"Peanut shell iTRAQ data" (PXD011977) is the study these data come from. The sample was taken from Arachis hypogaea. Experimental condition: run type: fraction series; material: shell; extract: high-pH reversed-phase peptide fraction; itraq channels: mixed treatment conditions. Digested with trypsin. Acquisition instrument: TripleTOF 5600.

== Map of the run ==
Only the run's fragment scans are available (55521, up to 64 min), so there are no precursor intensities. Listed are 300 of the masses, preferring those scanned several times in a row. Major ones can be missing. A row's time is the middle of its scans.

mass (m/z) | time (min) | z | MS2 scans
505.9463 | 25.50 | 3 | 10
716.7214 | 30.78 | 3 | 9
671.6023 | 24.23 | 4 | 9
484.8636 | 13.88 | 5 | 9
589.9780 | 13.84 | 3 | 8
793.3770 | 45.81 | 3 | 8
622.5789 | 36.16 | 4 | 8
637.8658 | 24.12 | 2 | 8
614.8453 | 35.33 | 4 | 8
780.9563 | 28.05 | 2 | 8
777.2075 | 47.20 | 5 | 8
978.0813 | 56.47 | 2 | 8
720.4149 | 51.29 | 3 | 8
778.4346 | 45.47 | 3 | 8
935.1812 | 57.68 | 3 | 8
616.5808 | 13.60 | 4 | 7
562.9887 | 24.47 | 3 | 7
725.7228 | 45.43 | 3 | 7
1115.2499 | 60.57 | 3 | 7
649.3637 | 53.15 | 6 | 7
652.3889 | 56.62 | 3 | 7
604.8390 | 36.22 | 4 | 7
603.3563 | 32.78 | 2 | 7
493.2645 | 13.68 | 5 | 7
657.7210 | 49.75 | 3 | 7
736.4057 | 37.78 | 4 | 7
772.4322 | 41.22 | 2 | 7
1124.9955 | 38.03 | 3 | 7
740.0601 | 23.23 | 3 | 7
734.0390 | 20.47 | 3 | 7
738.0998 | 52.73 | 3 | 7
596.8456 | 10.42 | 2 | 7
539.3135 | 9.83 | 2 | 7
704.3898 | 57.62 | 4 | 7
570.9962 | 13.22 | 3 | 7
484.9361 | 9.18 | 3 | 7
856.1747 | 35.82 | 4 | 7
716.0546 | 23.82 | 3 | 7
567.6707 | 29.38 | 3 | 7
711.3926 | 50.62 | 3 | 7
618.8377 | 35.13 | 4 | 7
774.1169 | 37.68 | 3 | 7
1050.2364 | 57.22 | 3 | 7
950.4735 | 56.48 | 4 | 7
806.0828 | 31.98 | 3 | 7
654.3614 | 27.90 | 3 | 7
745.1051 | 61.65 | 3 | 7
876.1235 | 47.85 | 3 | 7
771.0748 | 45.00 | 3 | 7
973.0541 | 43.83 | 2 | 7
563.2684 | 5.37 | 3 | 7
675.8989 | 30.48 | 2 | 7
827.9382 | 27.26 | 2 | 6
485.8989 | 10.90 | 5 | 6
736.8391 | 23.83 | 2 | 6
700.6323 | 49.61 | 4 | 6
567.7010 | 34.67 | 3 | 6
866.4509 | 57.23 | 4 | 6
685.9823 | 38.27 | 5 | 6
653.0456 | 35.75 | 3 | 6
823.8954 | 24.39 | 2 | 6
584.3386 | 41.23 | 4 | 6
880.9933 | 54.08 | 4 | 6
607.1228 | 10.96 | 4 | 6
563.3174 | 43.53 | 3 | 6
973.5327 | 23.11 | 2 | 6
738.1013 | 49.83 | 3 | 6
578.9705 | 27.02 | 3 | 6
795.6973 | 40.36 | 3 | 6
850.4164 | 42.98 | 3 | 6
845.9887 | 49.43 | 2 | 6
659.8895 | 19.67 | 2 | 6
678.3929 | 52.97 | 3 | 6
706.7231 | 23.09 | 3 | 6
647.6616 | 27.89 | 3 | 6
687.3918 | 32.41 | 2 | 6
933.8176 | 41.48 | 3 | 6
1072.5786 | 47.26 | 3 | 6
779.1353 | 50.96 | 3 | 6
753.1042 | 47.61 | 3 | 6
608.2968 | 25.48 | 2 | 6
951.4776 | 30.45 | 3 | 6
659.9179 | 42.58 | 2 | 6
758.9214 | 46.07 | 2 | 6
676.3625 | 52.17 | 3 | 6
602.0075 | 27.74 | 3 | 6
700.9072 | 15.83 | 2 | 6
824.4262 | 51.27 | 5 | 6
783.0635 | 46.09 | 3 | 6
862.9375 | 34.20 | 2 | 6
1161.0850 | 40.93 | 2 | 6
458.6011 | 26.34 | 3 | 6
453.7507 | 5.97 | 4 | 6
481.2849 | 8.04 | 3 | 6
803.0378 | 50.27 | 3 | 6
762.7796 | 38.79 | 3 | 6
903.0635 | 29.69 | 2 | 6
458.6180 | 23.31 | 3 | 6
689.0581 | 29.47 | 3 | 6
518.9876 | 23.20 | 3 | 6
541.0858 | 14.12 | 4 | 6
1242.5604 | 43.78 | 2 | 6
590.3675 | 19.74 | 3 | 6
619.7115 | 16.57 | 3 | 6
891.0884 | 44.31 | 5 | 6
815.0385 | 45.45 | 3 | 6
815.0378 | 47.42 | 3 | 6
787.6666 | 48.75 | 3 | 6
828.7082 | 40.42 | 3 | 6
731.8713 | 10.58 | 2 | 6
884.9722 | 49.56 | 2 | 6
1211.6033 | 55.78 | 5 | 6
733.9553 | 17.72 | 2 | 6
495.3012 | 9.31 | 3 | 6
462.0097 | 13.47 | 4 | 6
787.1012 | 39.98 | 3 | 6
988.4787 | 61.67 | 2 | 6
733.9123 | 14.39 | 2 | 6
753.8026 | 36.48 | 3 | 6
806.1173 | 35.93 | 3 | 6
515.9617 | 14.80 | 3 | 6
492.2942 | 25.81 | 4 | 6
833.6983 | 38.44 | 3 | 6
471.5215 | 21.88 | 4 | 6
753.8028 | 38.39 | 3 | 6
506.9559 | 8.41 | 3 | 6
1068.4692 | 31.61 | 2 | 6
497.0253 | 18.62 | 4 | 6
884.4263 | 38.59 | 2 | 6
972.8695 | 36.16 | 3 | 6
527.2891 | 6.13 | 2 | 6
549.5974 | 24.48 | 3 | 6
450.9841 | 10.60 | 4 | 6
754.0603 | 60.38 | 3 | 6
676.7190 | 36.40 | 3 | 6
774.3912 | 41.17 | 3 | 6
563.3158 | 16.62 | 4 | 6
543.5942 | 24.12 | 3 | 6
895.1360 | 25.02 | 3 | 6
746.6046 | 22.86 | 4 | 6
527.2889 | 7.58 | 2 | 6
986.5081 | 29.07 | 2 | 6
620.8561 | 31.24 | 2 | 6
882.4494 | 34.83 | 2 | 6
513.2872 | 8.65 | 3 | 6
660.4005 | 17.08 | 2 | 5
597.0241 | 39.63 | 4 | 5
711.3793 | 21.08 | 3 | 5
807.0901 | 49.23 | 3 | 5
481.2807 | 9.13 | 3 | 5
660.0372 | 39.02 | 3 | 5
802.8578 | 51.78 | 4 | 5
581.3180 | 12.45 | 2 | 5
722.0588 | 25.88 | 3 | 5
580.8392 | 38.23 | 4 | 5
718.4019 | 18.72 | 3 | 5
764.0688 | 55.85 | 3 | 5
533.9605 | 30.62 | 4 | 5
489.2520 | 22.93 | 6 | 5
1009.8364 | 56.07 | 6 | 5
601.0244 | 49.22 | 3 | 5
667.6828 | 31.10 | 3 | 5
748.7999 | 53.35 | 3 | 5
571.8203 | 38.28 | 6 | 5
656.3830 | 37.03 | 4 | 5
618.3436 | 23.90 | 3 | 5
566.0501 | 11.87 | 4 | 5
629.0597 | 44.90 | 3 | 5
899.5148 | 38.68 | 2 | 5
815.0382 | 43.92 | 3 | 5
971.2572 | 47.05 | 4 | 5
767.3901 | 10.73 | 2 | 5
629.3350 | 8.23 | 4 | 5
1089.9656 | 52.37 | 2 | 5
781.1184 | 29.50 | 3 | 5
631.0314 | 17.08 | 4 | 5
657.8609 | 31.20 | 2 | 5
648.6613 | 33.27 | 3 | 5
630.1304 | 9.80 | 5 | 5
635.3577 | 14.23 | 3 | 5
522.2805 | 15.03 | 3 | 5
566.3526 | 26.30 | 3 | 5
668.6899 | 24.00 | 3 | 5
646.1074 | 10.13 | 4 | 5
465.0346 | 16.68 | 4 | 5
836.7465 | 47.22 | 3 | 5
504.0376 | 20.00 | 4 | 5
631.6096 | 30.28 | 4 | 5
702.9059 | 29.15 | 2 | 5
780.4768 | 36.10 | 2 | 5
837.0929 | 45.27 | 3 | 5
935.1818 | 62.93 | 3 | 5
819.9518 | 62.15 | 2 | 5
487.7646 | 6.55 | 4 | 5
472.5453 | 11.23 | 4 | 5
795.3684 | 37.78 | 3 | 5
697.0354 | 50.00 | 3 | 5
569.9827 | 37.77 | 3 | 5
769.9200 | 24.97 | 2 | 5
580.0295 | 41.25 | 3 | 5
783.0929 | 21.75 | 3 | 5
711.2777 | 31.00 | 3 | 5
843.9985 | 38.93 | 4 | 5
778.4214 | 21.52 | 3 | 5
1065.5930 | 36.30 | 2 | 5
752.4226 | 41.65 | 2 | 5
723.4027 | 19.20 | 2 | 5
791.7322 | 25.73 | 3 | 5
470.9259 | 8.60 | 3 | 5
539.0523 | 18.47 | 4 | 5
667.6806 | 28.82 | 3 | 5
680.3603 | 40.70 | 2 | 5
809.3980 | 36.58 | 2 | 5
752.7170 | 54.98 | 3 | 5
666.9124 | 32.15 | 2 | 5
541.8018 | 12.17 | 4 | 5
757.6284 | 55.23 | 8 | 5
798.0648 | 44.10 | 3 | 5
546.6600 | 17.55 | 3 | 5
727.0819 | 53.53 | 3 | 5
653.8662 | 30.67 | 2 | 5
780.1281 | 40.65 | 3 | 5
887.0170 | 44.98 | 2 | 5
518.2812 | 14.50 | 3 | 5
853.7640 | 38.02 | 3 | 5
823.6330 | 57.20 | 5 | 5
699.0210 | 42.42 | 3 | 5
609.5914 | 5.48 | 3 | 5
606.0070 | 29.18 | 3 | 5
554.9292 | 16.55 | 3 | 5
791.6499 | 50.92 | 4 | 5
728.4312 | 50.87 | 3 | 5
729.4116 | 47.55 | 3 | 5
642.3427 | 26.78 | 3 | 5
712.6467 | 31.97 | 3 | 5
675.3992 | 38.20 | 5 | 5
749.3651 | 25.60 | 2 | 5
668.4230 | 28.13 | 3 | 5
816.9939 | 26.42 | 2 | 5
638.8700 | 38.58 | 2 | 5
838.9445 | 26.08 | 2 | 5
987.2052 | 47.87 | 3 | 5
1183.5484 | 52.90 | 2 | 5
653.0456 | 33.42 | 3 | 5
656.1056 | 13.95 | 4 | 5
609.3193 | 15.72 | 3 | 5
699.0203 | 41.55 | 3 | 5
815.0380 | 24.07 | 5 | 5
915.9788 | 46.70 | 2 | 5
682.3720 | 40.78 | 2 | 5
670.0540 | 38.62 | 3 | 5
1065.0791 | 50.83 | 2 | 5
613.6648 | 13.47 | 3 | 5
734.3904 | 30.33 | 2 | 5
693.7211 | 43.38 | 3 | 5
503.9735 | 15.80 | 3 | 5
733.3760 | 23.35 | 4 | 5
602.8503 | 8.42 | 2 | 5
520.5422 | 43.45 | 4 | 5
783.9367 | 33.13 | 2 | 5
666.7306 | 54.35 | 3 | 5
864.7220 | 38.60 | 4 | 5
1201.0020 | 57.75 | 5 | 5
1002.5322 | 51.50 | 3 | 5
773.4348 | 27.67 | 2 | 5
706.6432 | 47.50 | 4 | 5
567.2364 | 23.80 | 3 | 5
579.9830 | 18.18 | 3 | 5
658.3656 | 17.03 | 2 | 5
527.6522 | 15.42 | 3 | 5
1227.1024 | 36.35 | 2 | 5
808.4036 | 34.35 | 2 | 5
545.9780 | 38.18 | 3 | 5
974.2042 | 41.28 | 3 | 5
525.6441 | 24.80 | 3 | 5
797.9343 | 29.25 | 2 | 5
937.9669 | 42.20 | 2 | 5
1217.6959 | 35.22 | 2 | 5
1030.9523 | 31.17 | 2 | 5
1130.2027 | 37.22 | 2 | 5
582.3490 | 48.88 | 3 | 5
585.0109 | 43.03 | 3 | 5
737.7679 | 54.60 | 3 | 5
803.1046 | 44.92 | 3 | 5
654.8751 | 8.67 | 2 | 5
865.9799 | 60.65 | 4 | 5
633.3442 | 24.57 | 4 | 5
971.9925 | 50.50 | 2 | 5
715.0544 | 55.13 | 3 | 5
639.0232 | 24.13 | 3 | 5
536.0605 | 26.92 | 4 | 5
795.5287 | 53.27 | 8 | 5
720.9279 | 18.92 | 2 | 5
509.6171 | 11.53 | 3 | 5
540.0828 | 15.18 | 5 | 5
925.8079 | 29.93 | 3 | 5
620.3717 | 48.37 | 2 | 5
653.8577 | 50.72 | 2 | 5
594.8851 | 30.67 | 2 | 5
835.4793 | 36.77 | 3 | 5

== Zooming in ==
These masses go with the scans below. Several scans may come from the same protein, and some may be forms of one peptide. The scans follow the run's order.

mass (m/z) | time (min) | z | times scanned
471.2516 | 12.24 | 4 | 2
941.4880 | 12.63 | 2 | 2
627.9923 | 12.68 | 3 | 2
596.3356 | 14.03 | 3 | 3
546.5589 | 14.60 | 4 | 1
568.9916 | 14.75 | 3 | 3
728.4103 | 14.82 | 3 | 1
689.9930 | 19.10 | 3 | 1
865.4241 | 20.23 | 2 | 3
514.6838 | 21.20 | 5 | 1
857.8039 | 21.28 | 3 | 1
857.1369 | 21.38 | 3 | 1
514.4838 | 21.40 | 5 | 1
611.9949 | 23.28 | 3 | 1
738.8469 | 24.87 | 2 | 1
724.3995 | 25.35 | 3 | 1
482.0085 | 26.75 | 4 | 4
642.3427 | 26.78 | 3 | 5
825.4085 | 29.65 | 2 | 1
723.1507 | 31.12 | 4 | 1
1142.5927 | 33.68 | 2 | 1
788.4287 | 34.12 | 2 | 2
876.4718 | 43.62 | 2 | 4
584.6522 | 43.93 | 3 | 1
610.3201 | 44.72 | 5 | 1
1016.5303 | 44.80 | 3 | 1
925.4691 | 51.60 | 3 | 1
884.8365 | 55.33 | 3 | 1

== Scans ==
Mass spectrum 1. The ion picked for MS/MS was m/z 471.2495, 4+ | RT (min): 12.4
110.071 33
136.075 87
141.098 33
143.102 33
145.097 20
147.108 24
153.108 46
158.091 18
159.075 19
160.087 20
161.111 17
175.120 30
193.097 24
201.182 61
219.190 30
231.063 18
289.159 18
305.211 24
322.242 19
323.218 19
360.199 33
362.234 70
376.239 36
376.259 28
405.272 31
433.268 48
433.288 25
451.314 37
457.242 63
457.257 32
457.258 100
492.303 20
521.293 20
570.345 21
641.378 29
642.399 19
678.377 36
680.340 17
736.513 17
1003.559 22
Matched peaks: imm. Y at 136.08; b1 at 362.23; b2 at 433.27; b5 at 678.38; y4 at 360.20; y5 at 457.26; a2 at 405.27; y1 at 175.12; y7 at 641.38; y6 at 570.35; a3 at 492.30; y3 at 289.16; y1-NH3 at 158.09
Match: [iTRAQ8plex]-GASTGYDNAVALPAGGR with an M+1 precursor (75%); else [iTRAQ8plex]-GASTGYDN[Deamidated]AVALPAGGR (25%)

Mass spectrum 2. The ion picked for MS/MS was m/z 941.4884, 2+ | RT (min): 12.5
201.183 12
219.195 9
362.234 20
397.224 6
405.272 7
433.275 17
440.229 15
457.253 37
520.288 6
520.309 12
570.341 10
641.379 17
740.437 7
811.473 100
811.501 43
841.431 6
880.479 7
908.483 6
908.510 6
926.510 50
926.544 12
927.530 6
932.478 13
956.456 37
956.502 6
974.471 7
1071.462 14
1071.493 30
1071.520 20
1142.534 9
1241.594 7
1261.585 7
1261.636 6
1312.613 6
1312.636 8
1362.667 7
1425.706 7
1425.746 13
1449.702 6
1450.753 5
Matched peaks: y9 at 811.47; y10 at 926.51; y5 at 457.25; b7 at 956.46; b8 at 1071.49; b1 at 362.23; b2 at 433.28; y7 at 641.38; y5-NH3 at 440.23; prec-H2O^2 at 932.48; b3 at 520.31; y6 at 570.34; b9 at 1142.53; b11 at 1312.64; y8 at 740.44; y14 at 1362.67; b10 at 1241.59; a2 at 405.27; b12 at 1425.71; y13 at 1261.64; y15 at 1449.70; b6 at 841.43
Match: [iTRAQ8plex]-GASTGYDN[Deamidated]AVALPAGGR (99%)

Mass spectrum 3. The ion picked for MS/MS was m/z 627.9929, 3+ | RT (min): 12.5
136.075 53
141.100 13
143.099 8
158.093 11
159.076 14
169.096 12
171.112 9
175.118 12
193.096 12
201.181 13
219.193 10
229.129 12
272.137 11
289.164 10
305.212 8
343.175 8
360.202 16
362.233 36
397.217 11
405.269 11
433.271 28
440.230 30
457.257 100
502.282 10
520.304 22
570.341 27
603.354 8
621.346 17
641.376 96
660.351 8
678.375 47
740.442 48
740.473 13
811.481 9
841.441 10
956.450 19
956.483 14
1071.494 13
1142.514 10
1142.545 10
Same neutral mass as scan 2, in a different charge state and at about the same time. The peaks in common include that scan's b7, b8, b9, y5, y6, y7, y8 and y9.
Matched peaks: y5 at 457.26; y7 at 641.38; imm. Y at 136.08; y8 at 740.44; b5 at 678.38; b1 at 362.23; y5-NH3 at 440.23; b2 at 433.27; y6 at 570.34; b3 at 520.30; b7 at 956.45; b4 at 621.35; y4 at 360.20; internal AS at 159.08; b8 at 1071.49; y1 at 175.12; y5^2 at 229.13; internal PA at 169.10; y1-NH3 at 158.09; y3-NH3 at 272.14; a2 at 405.27; b9 at 1142.51; y3 at 289.16; b6 at 841.44; y9 at 811.48; internal AV at 171.11; b5-H2O at 660.35; y4-NH3 at 343.18; intact tag at 305.21
Match: [iTRAQ8plex]-GASTGYDN[Deamidated]AVALPAGGR (98%)

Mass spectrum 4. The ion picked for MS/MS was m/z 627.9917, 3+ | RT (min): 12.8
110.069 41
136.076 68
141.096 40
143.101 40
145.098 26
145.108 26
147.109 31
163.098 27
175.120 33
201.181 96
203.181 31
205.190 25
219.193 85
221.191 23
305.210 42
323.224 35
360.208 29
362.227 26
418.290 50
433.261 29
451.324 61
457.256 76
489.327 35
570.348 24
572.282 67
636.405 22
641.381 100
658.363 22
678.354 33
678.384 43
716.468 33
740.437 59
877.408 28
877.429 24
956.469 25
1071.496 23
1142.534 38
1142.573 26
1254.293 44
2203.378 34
Same precursor as scan 3 and at about the same time. Shared peaks include scan 3's b8, b9, y1, y4, y5, y6, y7 and y8.
Matched peaks: y7 at 641.38; y5 at 457.26; imm. Y at 136.08; y8 at 740.44; b5 at 678.38; b9 at 1142.53; y1 at 175.12; y4 at 360.21; b7 at 956.47; y6 at 570.35; b8 at 1071.50
Match: [iTRAQ8plex]-GASTGYDN[Deamidated]AVALPAGGR (99%)

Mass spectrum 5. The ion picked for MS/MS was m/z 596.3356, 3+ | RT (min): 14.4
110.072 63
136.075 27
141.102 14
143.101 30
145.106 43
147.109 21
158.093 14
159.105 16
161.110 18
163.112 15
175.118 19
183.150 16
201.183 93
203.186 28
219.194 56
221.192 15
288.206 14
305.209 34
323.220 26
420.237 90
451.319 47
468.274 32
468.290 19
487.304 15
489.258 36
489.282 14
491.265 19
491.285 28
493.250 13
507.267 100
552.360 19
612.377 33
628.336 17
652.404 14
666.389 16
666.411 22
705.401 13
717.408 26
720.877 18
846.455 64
Matched peaks: b2 at 507.27; b1 at 420.24; b5 at 846.46; y1 at 451.32; b2-H2O at 489.26; b4 at 717.41; y3 at 666.41; y2 at 552.36
Match: [iTRAQ8plex]-N[Deamidated]SPLEFQNTK[iTRAQ8plex] (99%)

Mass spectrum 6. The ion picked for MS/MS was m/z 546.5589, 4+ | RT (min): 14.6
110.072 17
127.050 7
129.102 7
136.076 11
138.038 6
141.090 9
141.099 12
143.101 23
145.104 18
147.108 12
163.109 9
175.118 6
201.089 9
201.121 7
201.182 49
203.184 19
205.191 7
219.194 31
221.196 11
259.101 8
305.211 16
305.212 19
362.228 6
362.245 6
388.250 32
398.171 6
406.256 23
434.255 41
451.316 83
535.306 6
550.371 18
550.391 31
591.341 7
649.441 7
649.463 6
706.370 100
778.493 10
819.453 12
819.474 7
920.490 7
Matched peaks: b4 at 706.37; y1 at 451.32; y2 at 550.39; b1 at 406.26; intact tag at 305.21; b5 at 819.45; y4 at 778.49; b6 at 920.49; b3 at 591.34; y3 at 649.46
Match: [iTRAQ8plex]-TQGDLTGSGNVAEVVK[iTRAQ8plex] (99%)

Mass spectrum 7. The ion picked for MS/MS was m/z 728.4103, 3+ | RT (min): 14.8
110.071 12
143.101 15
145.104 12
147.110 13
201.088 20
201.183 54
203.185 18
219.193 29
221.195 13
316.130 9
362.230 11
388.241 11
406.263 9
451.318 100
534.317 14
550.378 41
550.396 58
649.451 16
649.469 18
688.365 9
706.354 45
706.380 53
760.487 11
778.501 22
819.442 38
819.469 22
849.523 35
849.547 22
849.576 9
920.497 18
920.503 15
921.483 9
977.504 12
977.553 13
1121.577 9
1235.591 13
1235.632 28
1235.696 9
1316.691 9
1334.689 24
The same neutral mass as scan 6, in a different charge state and at about the same time. Recurring here: that scan's b1, b4, b5, b6, y1, y2, y3 and y4.
Matched peaks: y1 at 451.32; b4 at 706.38; y2 at 550.38; b5 at 819.44; y5 at 849.52; b10 at 1235.63; b11 at 1334.69; y4 at 778.50; internal AE at 201.09; b6 at 920.50; y3 at 649.45; b2 at 534.32; b7 at 977.50; y4-H2O at 760.49; b1 at 406.26; b11-H2O at 1316.69; b9 at 1121.58; b4-H2O at 688.37
Match: [iTRAQ8plex]-TQGDLTGSGNVAEVVK[iTRAQ8plex] (99%)

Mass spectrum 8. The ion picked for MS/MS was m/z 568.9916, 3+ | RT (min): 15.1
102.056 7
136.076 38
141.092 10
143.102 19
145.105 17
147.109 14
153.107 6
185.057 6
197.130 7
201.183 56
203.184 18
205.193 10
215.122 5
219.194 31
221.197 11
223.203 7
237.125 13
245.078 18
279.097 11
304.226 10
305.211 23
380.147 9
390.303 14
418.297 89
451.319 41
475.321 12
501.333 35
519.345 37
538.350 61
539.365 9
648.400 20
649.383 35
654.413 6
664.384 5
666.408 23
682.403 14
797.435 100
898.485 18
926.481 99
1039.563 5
Matched peaks: b4 at 797.44; b5 at 926.48; b1 at 418.30; y2 at 538.35; y1 at 451.32; imm. Y at 136.08; b2 at 519.35; b2-H2O at 501.33; y3-NH3 at 649.38; y3 at 666.41; intact tag at 305.21; y3-H2O at 648.40; internal DE at 245.08; a5 at 898.49; b3 at 682.40; a1 at 390.30; internal YD at 279.10; internal TYD at 380.15; imm. E at 102.06; a3 at 654.41; b6 at 1039.56
Match: [iTRAQ8plex]-LTYDEIQSK[iTRAQ8plex] (99%)

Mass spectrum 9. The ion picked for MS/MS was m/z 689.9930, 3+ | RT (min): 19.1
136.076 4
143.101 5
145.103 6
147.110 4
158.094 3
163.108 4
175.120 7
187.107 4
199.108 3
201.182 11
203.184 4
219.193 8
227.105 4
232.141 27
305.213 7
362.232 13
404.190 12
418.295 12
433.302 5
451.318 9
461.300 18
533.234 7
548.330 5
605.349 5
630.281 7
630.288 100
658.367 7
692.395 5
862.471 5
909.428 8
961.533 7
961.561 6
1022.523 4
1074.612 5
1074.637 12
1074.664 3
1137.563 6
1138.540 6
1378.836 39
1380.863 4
Matched peaks: y2 at 232.14; b2 at 461.30; b1 at 362.23; y4 at 404.19; b7 at 909.43; y6 at 630.28; y1 at 175.12; intact tag at 305.21; y5 at 533.23; b9 at 1137.56; b5 at 692.40; a2 at 433.30; b3 at 548.33; b4 at 605.35; b8 at 1022.52; y1-NH3 at 158.09
Match: [iTRAQ8plex]-GVSGSCNIDVVCPEGDGR (99%)

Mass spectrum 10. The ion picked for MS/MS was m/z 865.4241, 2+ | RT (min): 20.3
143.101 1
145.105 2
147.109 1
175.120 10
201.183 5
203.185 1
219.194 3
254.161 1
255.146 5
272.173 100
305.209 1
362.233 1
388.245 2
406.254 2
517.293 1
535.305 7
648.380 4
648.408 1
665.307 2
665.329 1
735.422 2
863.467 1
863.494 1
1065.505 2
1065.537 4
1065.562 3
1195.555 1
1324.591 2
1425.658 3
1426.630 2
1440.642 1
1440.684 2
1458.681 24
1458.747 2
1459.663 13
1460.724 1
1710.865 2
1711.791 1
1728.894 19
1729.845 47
Matched peaks: y2 at 272.17; prec at 1729.85; b10 at 1458.68; y1 at 175.12; b2 at 535.31; y2-NH3 at 255.15; b3 at 648.38; b7 at 1065.54; b4 at 735.42; y5 at 665.31; b1 at 406.25; y11 at 1324.59; y2-H2O at 254.16; b2-H2O at 517.29; b10-H2O at 1440.64; y10 at 1195.56; b5 at 863.47
Match: [iTRAQ8plex]-TELSQSDMFDPR (99%)

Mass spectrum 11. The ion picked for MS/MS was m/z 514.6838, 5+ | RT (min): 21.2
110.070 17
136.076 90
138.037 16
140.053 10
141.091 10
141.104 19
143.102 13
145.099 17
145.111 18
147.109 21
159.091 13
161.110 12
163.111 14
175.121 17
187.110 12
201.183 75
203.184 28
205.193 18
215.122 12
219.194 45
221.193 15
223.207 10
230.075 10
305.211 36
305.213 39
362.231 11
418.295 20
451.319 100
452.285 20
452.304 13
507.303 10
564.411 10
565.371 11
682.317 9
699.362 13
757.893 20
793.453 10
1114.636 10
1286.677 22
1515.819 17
Matched peaks: y1 at 451.32; imm. Y at 136.08; intact tag at 305.21; b6 at 1286.68; b8^2 at 757.89; b1 at 452.29; y2 at 564.41; b4 at 1114.64
Match: [iTRAQ8plex]-FDDK[iTRAQ8plex]GDLDVYN[Deamidated]NLK[iTRAQ8plex] (35%); else [iTRAQ8plex]-FDDK[iTRAQ8plex]GDLDVYNN[Deamidated]LK[iTRAQ8plex] (25%); else [iTRAQ8plex]-FDDK[iTRAQ8plex]GDLDVYNNLK[iTRAQ8plex] with an M+1 precursor (10%); else something unlisted (30%)

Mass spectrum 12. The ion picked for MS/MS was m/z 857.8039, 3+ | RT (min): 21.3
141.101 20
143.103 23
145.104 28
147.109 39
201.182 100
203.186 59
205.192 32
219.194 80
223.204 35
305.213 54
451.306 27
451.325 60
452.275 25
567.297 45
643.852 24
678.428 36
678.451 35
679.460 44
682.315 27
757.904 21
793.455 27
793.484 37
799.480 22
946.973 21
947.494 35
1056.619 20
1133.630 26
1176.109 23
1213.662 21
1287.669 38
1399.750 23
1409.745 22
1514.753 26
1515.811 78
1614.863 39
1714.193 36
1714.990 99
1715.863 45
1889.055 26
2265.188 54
Matched peaks: y1 at 451.33; intact tag at 305.21; b2 at 567.30; y3+i at 679.46; y4 at 793.48; y3 at 678.45; b1 at 452.28; b6^2 at 643.85; b7 at 1399.75; b8^2 at 757.90
Match: [iTRAQ8plex]-FDDK[iTRAQ8plex]GDLDVYN[Deamidated]NLK[iTRAQ8plex] with an M+2 precursor (90%)

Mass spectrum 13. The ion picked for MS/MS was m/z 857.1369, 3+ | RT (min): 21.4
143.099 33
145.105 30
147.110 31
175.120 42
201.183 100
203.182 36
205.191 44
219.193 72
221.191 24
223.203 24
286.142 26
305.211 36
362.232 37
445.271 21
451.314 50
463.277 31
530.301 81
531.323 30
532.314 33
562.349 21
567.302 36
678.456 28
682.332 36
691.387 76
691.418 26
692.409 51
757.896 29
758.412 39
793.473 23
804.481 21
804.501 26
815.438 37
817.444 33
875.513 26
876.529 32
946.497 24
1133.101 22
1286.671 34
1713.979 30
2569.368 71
Matched peaks: b7-H2O^2 at 691.39; prec at 2569.37; y1 at 451.31; intact tag at 305.21; b2 at 567.30; b3 at 682.33; b6 at 1286.67; b8^2 at 757.90; y3 at 678.46; b11^2 at 946.50; y4 at 793.47
Match: [iTRAQ8plex]-FDDK[iTRAQ8plex]GDLDVYN[Deamidated]NLK[iTRAQ8plex] (60%); else [iTRAQ8plex]-FDDK[iTRAQ8plex]GDLDVYNN[Deamidated]LK[iTRAQ8plex] (35%)

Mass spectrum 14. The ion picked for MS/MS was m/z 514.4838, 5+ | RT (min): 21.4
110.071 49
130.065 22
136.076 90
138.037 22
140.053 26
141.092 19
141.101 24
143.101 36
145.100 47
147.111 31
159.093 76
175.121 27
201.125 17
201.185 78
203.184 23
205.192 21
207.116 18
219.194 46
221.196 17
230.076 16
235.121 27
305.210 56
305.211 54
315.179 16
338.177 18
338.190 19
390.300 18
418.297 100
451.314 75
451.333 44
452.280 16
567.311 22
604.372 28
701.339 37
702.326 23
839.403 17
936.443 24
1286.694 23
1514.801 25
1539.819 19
Matched peaks: imm. Y at 136.08; y1 at 451.31; b8 at 1514.80; b6 at 1286.69; b2 at 567.31; b1 at 452.28
Match: [iTRAQ8plex]-FDDK[iTRAQ8plex]GDLDVYNNLK[iTRAQ8plex] (90%)

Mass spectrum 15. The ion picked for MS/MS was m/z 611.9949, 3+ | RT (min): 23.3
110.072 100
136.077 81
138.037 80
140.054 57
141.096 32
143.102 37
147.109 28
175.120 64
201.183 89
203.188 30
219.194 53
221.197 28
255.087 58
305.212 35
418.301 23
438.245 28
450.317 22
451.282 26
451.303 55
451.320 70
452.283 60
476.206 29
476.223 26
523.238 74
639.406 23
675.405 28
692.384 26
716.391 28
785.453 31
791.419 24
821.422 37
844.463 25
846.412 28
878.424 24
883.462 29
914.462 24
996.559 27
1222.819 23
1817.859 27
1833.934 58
Matched peaks: y1 at 175.12; b13-H2O^2 at 821.42; intact tag at 305.21; y4 at 476.21; b3 at 675.41; b5^2 at 438.25
Match: [iTRAQ8plex]-RVDEALAALDEGDR (90%)

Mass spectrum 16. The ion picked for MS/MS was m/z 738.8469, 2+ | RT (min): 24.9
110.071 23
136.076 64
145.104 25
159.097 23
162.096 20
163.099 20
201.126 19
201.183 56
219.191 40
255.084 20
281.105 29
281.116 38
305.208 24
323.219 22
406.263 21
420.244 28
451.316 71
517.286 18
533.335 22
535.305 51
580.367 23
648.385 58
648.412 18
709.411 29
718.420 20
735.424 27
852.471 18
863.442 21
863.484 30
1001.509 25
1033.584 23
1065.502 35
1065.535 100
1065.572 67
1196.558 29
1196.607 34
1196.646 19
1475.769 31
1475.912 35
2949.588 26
Against scan 10, the neutral mass is about 253.15 Da lighter. Recurring here: scan 10's b1, b2, b3, b4, b5 and b7.
Matched peaks: b7 at 1065.54; b3 at 648.39; b2 at 535.31; y2 at 281.12; b5 at 863.48; b8 at 1196.56; b4 at 735.42; b1 at 406.26; b2-H2O at 517.29
Match: [iTRAQ8plex]-TELSQSDMFD (99%)

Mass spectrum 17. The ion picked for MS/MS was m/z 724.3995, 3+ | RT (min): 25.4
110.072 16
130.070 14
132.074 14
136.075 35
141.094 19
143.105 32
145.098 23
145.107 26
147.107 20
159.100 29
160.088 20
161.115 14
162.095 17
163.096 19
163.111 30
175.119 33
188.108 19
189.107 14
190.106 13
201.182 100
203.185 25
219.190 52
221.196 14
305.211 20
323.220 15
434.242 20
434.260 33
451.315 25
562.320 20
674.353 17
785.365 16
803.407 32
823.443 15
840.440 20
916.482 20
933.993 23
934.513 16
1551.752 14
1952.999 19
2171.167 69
Matched peaks: b1 at 434.26; y1 at 175.12; y6 at 803.41; b2 at 562.32; y7 at 916.48; y5 at 674.35; b4 at 823.44
Match: [iTRAQ8plex]-EQFNK[iTRAQ8plex]IEQELER (99%)

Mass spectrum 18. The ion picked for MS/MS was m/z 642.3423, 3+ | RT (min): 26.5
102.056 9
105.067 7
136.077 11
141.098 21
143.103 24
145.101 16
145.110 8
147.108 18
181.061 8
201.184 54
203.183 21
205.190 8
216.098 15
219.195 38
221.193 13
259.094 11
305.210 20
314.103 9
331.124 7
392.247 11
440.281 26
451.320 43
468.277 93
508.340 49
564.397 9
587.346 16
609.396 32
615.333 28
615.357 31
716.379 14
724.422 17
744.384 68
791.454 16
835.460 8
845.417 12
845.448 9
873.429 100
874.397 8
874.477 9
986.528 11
Matched peaks: b4 at 873.43; b1 at 468.28; b3 at 744.38; y2 at 508.34; y1 at 451.32; y3 at 609.40; b2 at 615.33; a1 at 440.28; y4 at 724.42; a2 at 587.35; internal SQ at 216.10; a3 at 716.38; b5 at 986.53; imm. Y at 136.08; internal EE at 259.09; imm. E at 102.06; y5-NH3 at 835.46; internal SQD at 331.12
Match: [iTRAQ8plex]-YFEEISQDTGK[iTRAQ8plex] (99%)

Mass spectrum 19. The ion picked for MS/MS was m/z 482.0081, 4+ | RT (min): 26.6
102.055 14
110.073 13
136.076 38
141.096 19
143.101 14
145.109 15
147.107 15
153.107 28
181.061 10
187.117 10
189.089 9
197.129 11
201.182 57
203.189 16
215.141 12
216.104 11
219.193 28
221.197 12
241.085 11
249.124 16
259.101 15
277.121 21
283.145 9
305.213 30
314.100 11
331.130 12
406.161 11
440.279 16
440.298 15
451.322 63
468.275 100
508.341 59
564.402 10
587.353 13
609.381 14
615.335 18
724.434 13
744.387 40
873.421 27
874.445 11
Same neutral mass as scan 18, in a different charge state and at about the same time. Recurring here: scan 18's b1, b2, b3, b4, y1, y2 and y3.
Matched peaks: b1 at 468.28; y1 at 451.32; y2 at 508.34; b3 at 744.39; imm. Y at 136.08; intact tag at 305.21; b4 at 873.42; b2 at 615.34; a1 at 440.28; y3 at 609.38; imm. E at 102.06; a2 at 587.35; internal FEE at 406.16
Match: [iTRAQ8plex]-YFEEISQDTGK[iTRAQ8plex] (99%)

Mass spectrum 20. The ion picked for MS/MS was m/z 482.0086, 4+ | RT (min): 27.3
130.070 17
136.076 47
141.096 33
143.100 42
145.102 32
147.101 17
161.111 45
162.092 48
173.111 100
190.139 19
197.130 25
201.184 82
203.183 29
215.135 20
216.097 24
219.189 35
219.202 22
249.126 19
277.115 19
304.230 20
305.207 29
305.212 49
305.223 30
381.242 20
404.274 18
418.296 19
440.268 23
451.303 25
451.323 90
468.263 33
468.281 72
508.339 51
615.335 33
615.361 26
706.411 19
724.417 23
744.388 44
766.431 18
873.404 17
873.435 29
The same neutral mass as scan 18, in a different charge state. Recurring here: scan 18's b1, b2, b3, b4, y1, y2 and y4.
Matched peaks: y1 at 451.32; b1 at 468.28; y2 at 508.34; intact tag at 305.21; imm. Y at 136.08; b3 at 744.39; b2 at 615.34; b4 at 873.44; y4 at 724.42; y4-H2O at 706.41
Match: [iTRAQ8plex]-YFEEISQDTGK[iTRAQ8plex] (99%)

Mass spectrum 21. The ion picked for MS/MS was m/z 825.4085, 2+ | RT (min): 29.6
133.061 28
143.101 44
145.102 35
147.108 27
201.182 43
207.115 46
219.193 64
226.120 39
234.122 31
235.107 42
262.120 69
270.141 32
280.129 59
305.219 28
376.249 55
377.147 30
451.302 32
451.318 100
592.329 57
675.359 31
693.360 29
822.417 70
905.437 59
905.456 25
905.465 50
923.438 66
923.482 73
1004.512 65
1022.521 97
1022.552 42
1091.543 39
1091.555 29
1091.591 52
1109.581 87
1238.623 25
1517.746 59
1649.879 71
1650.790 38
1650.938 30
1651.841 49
Matched peaks: no ion series assigned
Match: no confident match

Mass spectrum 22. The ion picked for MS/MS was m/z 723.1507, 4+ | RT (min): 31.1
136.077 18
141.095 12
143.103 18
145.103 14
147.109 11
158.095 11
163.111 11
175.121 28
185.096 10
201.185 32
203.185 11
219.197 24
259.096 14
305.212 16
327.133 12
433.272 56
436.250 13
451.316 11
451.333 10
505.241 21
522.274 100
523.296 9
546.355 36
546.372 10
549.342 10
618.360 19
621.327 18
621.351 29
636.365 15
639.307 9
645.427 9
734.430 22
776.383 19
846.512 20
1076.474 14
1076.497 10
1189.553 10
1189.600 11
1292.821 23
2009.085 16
Matched peaks: y4 at 522.27; b1 at 433.27; b2 at 546.36; y1 at 175.12; b7 at 1292.82; y6 at 734.43; y4-NH3 at 505.24; y5 at 621.33; imm. Y at 136.08; intact tag at 305.21; b14 at 2009.09; internal PDN at 327.13; y1-NH3 at 158.10; b3 at 645.43
Match: [iTRAQ8plex]-QLVASGK[iTRAQ8plex]PDNFGGEFLVPSYR (90%)

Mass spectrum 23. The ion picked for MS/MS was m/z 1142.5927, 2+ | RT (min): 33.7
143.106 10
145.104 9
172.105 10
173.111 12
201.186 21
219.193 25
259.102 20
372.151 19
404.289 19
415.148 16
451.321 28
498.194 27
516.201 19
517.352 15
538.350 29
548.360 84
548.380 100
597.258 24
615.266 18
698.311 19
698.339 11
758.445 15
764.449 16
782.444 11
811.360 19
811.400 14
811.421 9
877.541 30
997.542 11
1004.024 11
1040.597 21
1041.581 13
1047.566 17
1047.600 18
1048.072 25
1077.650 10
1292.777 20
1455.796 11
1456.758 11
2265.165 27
Matched peaks: y2 at 548.38; y5 at 877.54; y1 at 451.32; b6-H2O at 597.26; b5 at 516.20; b7-H2O at 698.31; b6 at 615.27; b4 at 415.15; y4 at 764.45; y10 at 1455.80; y7 at 1077.65
Match: [Acetyl]-AEDGTVTLYNTTVITDPK[iTRAQ8plex] (99%)

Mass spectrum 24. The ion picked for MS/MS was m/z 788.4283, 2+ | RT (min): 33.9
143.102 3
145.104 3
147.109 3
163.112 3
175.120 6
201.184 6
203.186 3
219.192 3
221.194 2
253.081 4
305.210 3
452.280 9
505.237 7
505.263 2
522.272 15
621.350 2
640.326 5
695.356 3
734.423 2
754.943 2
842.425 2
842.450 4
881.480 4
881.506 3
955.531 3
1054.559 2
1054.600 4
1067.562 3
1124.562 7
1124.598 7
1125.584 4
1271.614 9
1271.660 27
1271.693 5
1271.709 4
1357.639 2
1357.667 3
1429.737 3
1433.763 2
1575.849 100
Relative to scan 22, this peptide measures about 1313.73 Da lighter. Recurring here: scan 22's y1, y4 and y6. Shifted by that mass: that scan's b14 to 695.36 (b4 here).
Matched peaks: prec at 1575.85; y4 at 522.27; b1 at 452.28; y10 at 1124.56; y4-NH3 at 505.24; y1 at 175.12; b7 at 1054.60; y7 at 881.48; b6 at 955.53; y9 at 1067.56; b4 at 695.36; b5 at 842.43; y6 at 734.42
Match: [iTRAQ8plex]-FGGEFLVPSYR (99%)

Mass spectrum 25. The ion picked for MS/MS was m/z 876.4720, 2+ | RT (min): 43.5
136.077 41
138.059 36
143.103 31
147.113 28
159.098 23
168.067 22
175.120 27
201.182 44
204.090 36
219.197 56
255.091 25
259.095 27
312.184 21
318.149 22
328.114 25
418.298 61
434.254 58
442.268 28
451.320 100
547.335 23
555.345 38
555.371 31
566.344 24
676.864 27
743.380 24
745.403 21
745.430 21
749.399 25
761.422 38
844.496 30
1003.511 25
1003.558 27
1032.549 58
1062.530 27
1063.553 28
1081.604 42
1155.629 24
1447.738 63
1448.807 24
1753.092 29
Matched peaks: b1 at 434.25; y7 at 761.42; y1 at 175.12; y9 at 1003.56; b4 at 749.40; b2 at 547.34
Match: [iTRAQ8plex]-EISDLEGELSSIR (90%)

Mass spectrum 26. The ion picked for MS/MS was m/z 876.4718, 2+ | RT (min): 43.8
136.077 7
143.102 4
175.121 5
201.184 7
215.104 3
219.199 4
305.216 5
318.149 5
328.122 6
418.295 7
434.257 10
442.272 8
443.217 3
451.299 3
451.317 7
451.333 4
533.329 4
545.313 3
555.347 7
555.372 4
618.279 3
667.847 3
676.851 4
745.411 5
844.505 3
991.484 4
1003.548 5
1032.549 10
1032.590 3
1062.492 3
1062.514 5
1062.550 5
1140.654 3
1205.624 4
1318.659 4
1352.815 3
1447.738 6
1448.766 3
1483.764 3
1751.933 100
The same precursor as scan 25 and at about the same time. Recurring here: scan 25's b1, y1 and y9.
Matched peaks: prec at 1751.93; b1 at 434.26; intact tag at 305.22; y1 at 175.12; y9 at 1003.55; y11 at 1205.62
Match: [iTRAQ8plex]-EISDLEGELSSIR (90%)

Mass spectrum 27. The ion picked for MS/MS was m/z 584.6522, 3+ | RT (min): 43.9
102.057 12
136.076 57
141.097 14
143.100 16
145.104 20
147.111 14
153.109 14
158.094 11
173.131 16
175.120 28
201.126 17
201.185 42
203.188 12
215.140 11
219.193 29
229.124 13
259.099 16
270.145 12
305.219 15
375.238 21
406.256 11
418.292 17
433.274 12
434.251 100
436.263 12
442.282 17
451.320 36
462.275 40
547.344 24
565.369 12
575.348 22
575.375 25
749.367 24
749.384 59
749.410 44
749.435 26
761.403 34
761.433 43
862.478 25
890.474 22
Same neutral mass as scan 25, at another charge and at about the same time. Recurring here: that scan's b1, b2, b4 and y1.
Matched peaks: b1 at 434.25; b4 at 749.41; y4 at 462.28; y7 at 761.40; y1 at 175.12; b5 at 862.48; b2 at 547.34; y8 at 890.47; y5 at 575.35; y3 at 375.24; imm. E at 102.06; a1 at 406.26; y1-NH3 at 158.09
Match: [iTRAQ8plex]-EISDLEGELSSIR (99%)

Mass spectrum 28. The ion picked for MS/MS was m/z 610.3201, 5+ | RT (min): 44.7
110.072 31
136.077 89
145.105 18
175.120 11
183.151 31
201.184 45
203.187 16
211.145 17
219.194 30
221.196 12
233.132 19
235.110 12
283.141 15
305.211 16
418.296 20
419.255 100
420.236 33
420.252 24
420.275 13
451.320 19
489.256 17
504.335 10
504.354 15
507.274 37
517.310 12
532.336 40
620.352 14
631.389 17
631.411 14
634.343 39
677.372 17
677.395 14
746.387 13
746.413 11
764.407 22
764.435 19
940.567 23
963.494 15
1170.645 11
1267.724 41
Matched peaks: imm. Y at 136.08; y8^2 at 634.34; b2 at 507.27; b1 at 420.24; b5 at 764.41; y4 at 764.44; y1 at 451.32; b2-H2O at 489.26; b4 at 677.37; intact tag at 305.21; b3 at 620.35; b5-H2O at 746.39; y7 at 1170.65
Match: [iTRAQ8plex]-DSLGSPIAYFYFDPYSRPSEK[iTRAQ8plex] (90%)

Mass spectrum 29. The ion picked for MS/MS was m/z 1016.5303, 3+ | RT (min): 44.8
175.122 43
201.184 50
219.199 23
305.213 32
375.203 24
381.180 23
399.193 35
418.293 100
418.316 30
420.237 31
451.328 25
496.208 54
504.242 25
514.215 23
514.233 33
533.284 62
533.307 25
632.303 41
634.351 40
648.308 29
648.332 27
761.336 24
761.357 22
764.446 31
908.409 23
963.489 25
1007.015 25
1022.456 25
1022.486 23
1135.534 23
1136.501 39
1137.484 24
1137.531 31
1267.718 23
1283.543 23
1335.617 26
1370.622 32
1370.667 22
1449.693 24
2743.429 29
The same neutral mass as scan 28, at another charge and at about the same time. Shared peaks include that scan's b1, y4 and y8^2.
Matched peaks: y8^2 at 634.35; intact tag at 305.21; y4 at 764.45; b1 at 420.24; y8 at 1267.72
Match: [iTRAQ8plex]-DSLGSPIAYFYFDPYSRPSEK[iTRAQ8plex] (60%); else something unlisted (40%)

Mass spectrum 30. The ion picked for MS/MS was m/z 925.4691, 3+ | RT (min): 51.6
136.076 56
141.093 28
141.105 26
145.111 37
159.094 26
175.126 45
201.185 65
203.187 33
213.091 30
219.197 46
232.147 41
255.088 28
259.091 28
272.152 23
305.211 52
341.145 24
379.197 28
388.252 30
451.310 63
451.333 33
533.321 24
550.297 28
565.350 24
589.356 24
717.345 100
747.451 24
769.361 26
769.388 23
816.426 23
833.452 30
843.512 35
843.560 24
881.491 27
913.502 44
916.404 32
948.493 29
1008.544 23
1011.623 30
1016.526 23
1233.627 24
Matched peaks: no ion series assigned
Match: unknown

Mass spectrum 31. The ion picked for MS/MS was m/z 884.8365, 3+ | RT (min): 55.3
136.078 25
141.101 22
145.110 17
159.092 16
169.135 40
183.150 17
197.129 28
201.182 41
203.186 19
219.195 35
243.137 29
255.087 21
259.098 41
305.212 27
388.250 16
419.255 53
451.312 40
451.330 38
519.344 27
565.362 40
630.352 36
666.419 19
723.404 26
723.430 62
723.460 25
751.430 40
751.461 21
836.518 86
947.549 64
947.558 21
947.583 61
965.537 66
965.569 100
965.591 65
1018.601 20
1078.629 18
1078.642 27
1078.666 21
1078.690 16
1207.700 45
Matched peaks: b6 at 965.57; b5 at 836.52; y15^2 at 965.54; b6-H2O at 947.55; b4 at 723.43; b8 at 1207.70; internal PV-CO at 169.14; y3 at 751.43; y1 at 451.31; y2 at 565.36; internal PV at 197.13; b2 at 519.34; intact tag at 305.21; b7 at 1078.64; y11^2 at 723.40; y5 at 947.56; y6 at 1018.60; b3 at 666.42; imm. W at 159.09
Match: [iTRAQ8plex]-TLFGIEIEAADGLAPVWNK[iTRAQ8plex] (99%)

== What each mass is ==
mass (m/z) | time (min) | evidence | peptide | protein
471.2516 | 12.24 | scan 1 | [iTRAQ8plex]-GASTGYDNAVALPAGGR with an M+1 precursor (uncertain) | 33 kDa subunit of oxygen evolving system of photosystem II (A0A445C3D7)
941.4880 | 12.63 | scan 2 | [iTRAQ8plex]-GASTGYDN[Deamidated]AVALPAGGR | 33 kDa subunit of oxygen evolving system of photosystem II (A0A445C3D7)
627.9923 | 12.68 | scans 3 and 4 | [iTRAQ8plex]-GASTGYDN[Deamidated]AVALPAGGR | 33 kDa subunit of oxygen evolving system of photosystem II (A0A445C3D7)
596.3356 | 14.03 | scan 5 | [iTRAQ8plex]-N[Deamidated]SPLEFQNTK[iTRAQ8plex] | 33 kDa subunit of oxygen evolving system of photosystem II (A0A445C3D7)
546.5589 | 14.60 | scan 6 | [iTRAQ8plex]-TQGDLTGSGNVAEVVK[iTRAQ8plex] | Pyridoxal 5'-phosphate synthase-like subunit PDX1 (A0A444XCB7)
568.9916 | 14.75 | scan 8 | [iTRAQ8plex]-LTYDEIQSK[iTRAQ8plex] | 33 kDa subunit of oxygen evolving system of photosystem II (A0A445C3D7)
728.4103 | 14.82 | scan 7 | [iTRAQ8plex]-TQGDLTGSGNVAEVVK[iTRAQ8plex] | Pyridoxal 5'-phosphate synthase-like subunit PDX1 (A0A444XCB7)
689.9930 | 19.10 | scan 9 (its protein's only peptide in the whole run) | [iTRAQ8plex]-GVSGSCNIDVVCPEGDGR | Protease 1 (P15636) of Achromobacter lyticus, a contaminant (rests on one peptide)
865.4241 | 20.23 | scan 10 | [iTRAQ8plex]-TELSQSDMFDPR | eRF1/Pelota-like N-terminal domain-containing protein (A0A445D0X9)
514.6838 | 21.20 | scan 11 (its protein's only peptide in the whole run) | [iTRAQ8plex]-FDDK[iTRAQ8plex]GDLDVYN[Deamidated]NLK[iTRAQ8plex] (only a guess) | Secoisolariciresinol dehydrogenase (A0A445BZQ3), if the peptide is right (rests on one peptide)
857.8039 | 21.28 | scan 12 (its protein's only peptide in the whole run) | [iTRAQ8plex]-FDDK[iTRAQ8plex]GDLDVYN[Deamidated]NLK[iTRAQ8plex] with an M+2 precursor | Secoisolariciresinol dehydrogenase (A0A445BZQ3) (rests on one peptide)
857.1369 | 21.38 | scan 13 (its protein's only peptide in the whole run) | [iTRAQ8plex]-FDDK[iTRAQ8plex]GDLDVYN[Deamidated]NLK[iTRAQ8plex] (site uncertain) | Secoisolariciresinol dehydrogenase (A0A445BZQ3) (rests on one peptide)
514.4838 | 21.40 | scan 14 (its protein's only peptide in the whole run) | [iTRAQ8plex]-FDDK[iTRAQ8plex]GDLDVYNNLK[iTRAQ8plex] | Secoisolariciresinol dehydrogenase (A0A445BZQ3) (rests on one peptide)
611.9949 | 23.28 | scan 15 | [iTRAQ8plex]-RVDEALAALDEGDR | Exocyst component Exo84 C-terminal domain-containing protein (A0A445DLH5)
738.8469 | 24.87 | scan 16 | [iTRAQ8plex]-TELSQSDMFD | eRF1/Pelota-like N-terminal domain-containing protein (A0A445D0X9)
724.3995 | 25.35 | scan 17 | [iTRAQ8plex]-EQFNK[iTRAQ8plex]IEQELER | oligopeptidase A (A0A444ZVN8)
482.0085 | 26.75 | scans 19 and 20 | [iTRAQ8plex]-YFEEISQDTGK[iTRAQ8plex] | eRF1/Pelota-like N-terminal domain-containing protein (A0A445D0X9)
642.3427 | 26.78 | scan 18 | [iTRAQ8plex]-YFEEISQDTGK[iTRAQ8plex] | eRF1/Pelota-like N-terminal domain-containing protein (A0A445D0X9)
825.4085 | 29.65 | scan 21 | unknown | -
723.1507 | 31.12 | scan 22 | [iTRAQ8plex]-QLVASGK[iTRAQ8plex]PDNFGGEFLVPSYR | 33 kDa subunit of oxygen evolving system of photosystem II (A0A445C3D7)
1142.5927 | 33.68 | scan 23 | [Acetyl]-AEDGTVTLYNTTVITDPK[iTRAQ8plex] | Pyridoxal 5'-phosphate synthase-like subunit PDX1 (A0A444XCB7)
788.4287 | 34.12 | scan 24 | [iTRAQ8plex]-FGGEFLVPSYR | 33 kDa subunit of oxygen evolving system of photosystem II (A0A445C3D7)
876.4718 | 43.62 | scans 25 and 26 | [iTRAQ8plex]-EISDLEGELSSIR | Exocyst component Exo84 C-terminal domain-containing protein (A0A445DLH5)
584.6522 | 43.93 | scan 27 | [iTRAQ8plex]-EISDLEGELSSIR | Exocyst component Exo84 C-terminal domain-containing protein (A0A445DLH5)
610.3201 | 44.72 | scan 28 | [iTRAQ8plex]-DSLGSPIAYFYFDPYSRPSEK[iTRAQ8plex] | oligopeptidase A (A0A444ZVN8)
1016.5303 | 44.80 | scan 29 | [iTRAQ8plex]-DSLGSPIAYFYFDPYSRPSEK[iTRAQ8plex] (uncertain) | oligopeptidase A (A0A444ZVN8), if the peptide is right
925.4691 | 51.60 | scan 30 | unknown | -
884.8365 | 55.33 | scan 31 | [iTRAQ8plex]-TLFGIEIEAADGLAPVWNK[iTRAQ8plex] | oligopeptidase A (A0A444ZVN8)

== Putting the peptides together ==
- Scans 1, 2, 3, 4, 5, 8, 22 and 24: 5 peptides of 33 kDa subunit of oxygen evolving system of photosystem II (Ahy_A07g031238, A0A445C3D7). These scans cover residues 295-303, 356-365, 420-440 and 451-467 of its 536 residues.
- Scans 6, 7 and 23: 2 peptides of Pyridoxal 5'-phosphate synthase-like subunit PDX1 (Ahy_B09g094862, A0A444XCB7). These scans cover residues 2-19 and 161-176 of its 301 residues.
- Scans 10, 16, 18, 19 and 20: 3 peptides of eRF1/Pelota-like N-terminal domain-containing protein (Ahy_A05g022579, A0A445D0X9). These scans cover residues 367-378 and 423-433 of its 568 residues.
- Scans 15, 25, 26 and 27: 2 peptides of Exocyst component Exo84 C-terminal domain-containing protein (Ahy_A04g021643, A0A445DLH5). These scans cover residues 87-99 and 164-177 of its 768 residues.
- Scans 17, 28 and 31: 3 peptides of oligopeptidase A (Ahy_B03g062882, A0A444ZVN8). These scans cover residues 155-166, 419-437 and 446-466 of its 739 residues. Scan 29 may belong here too.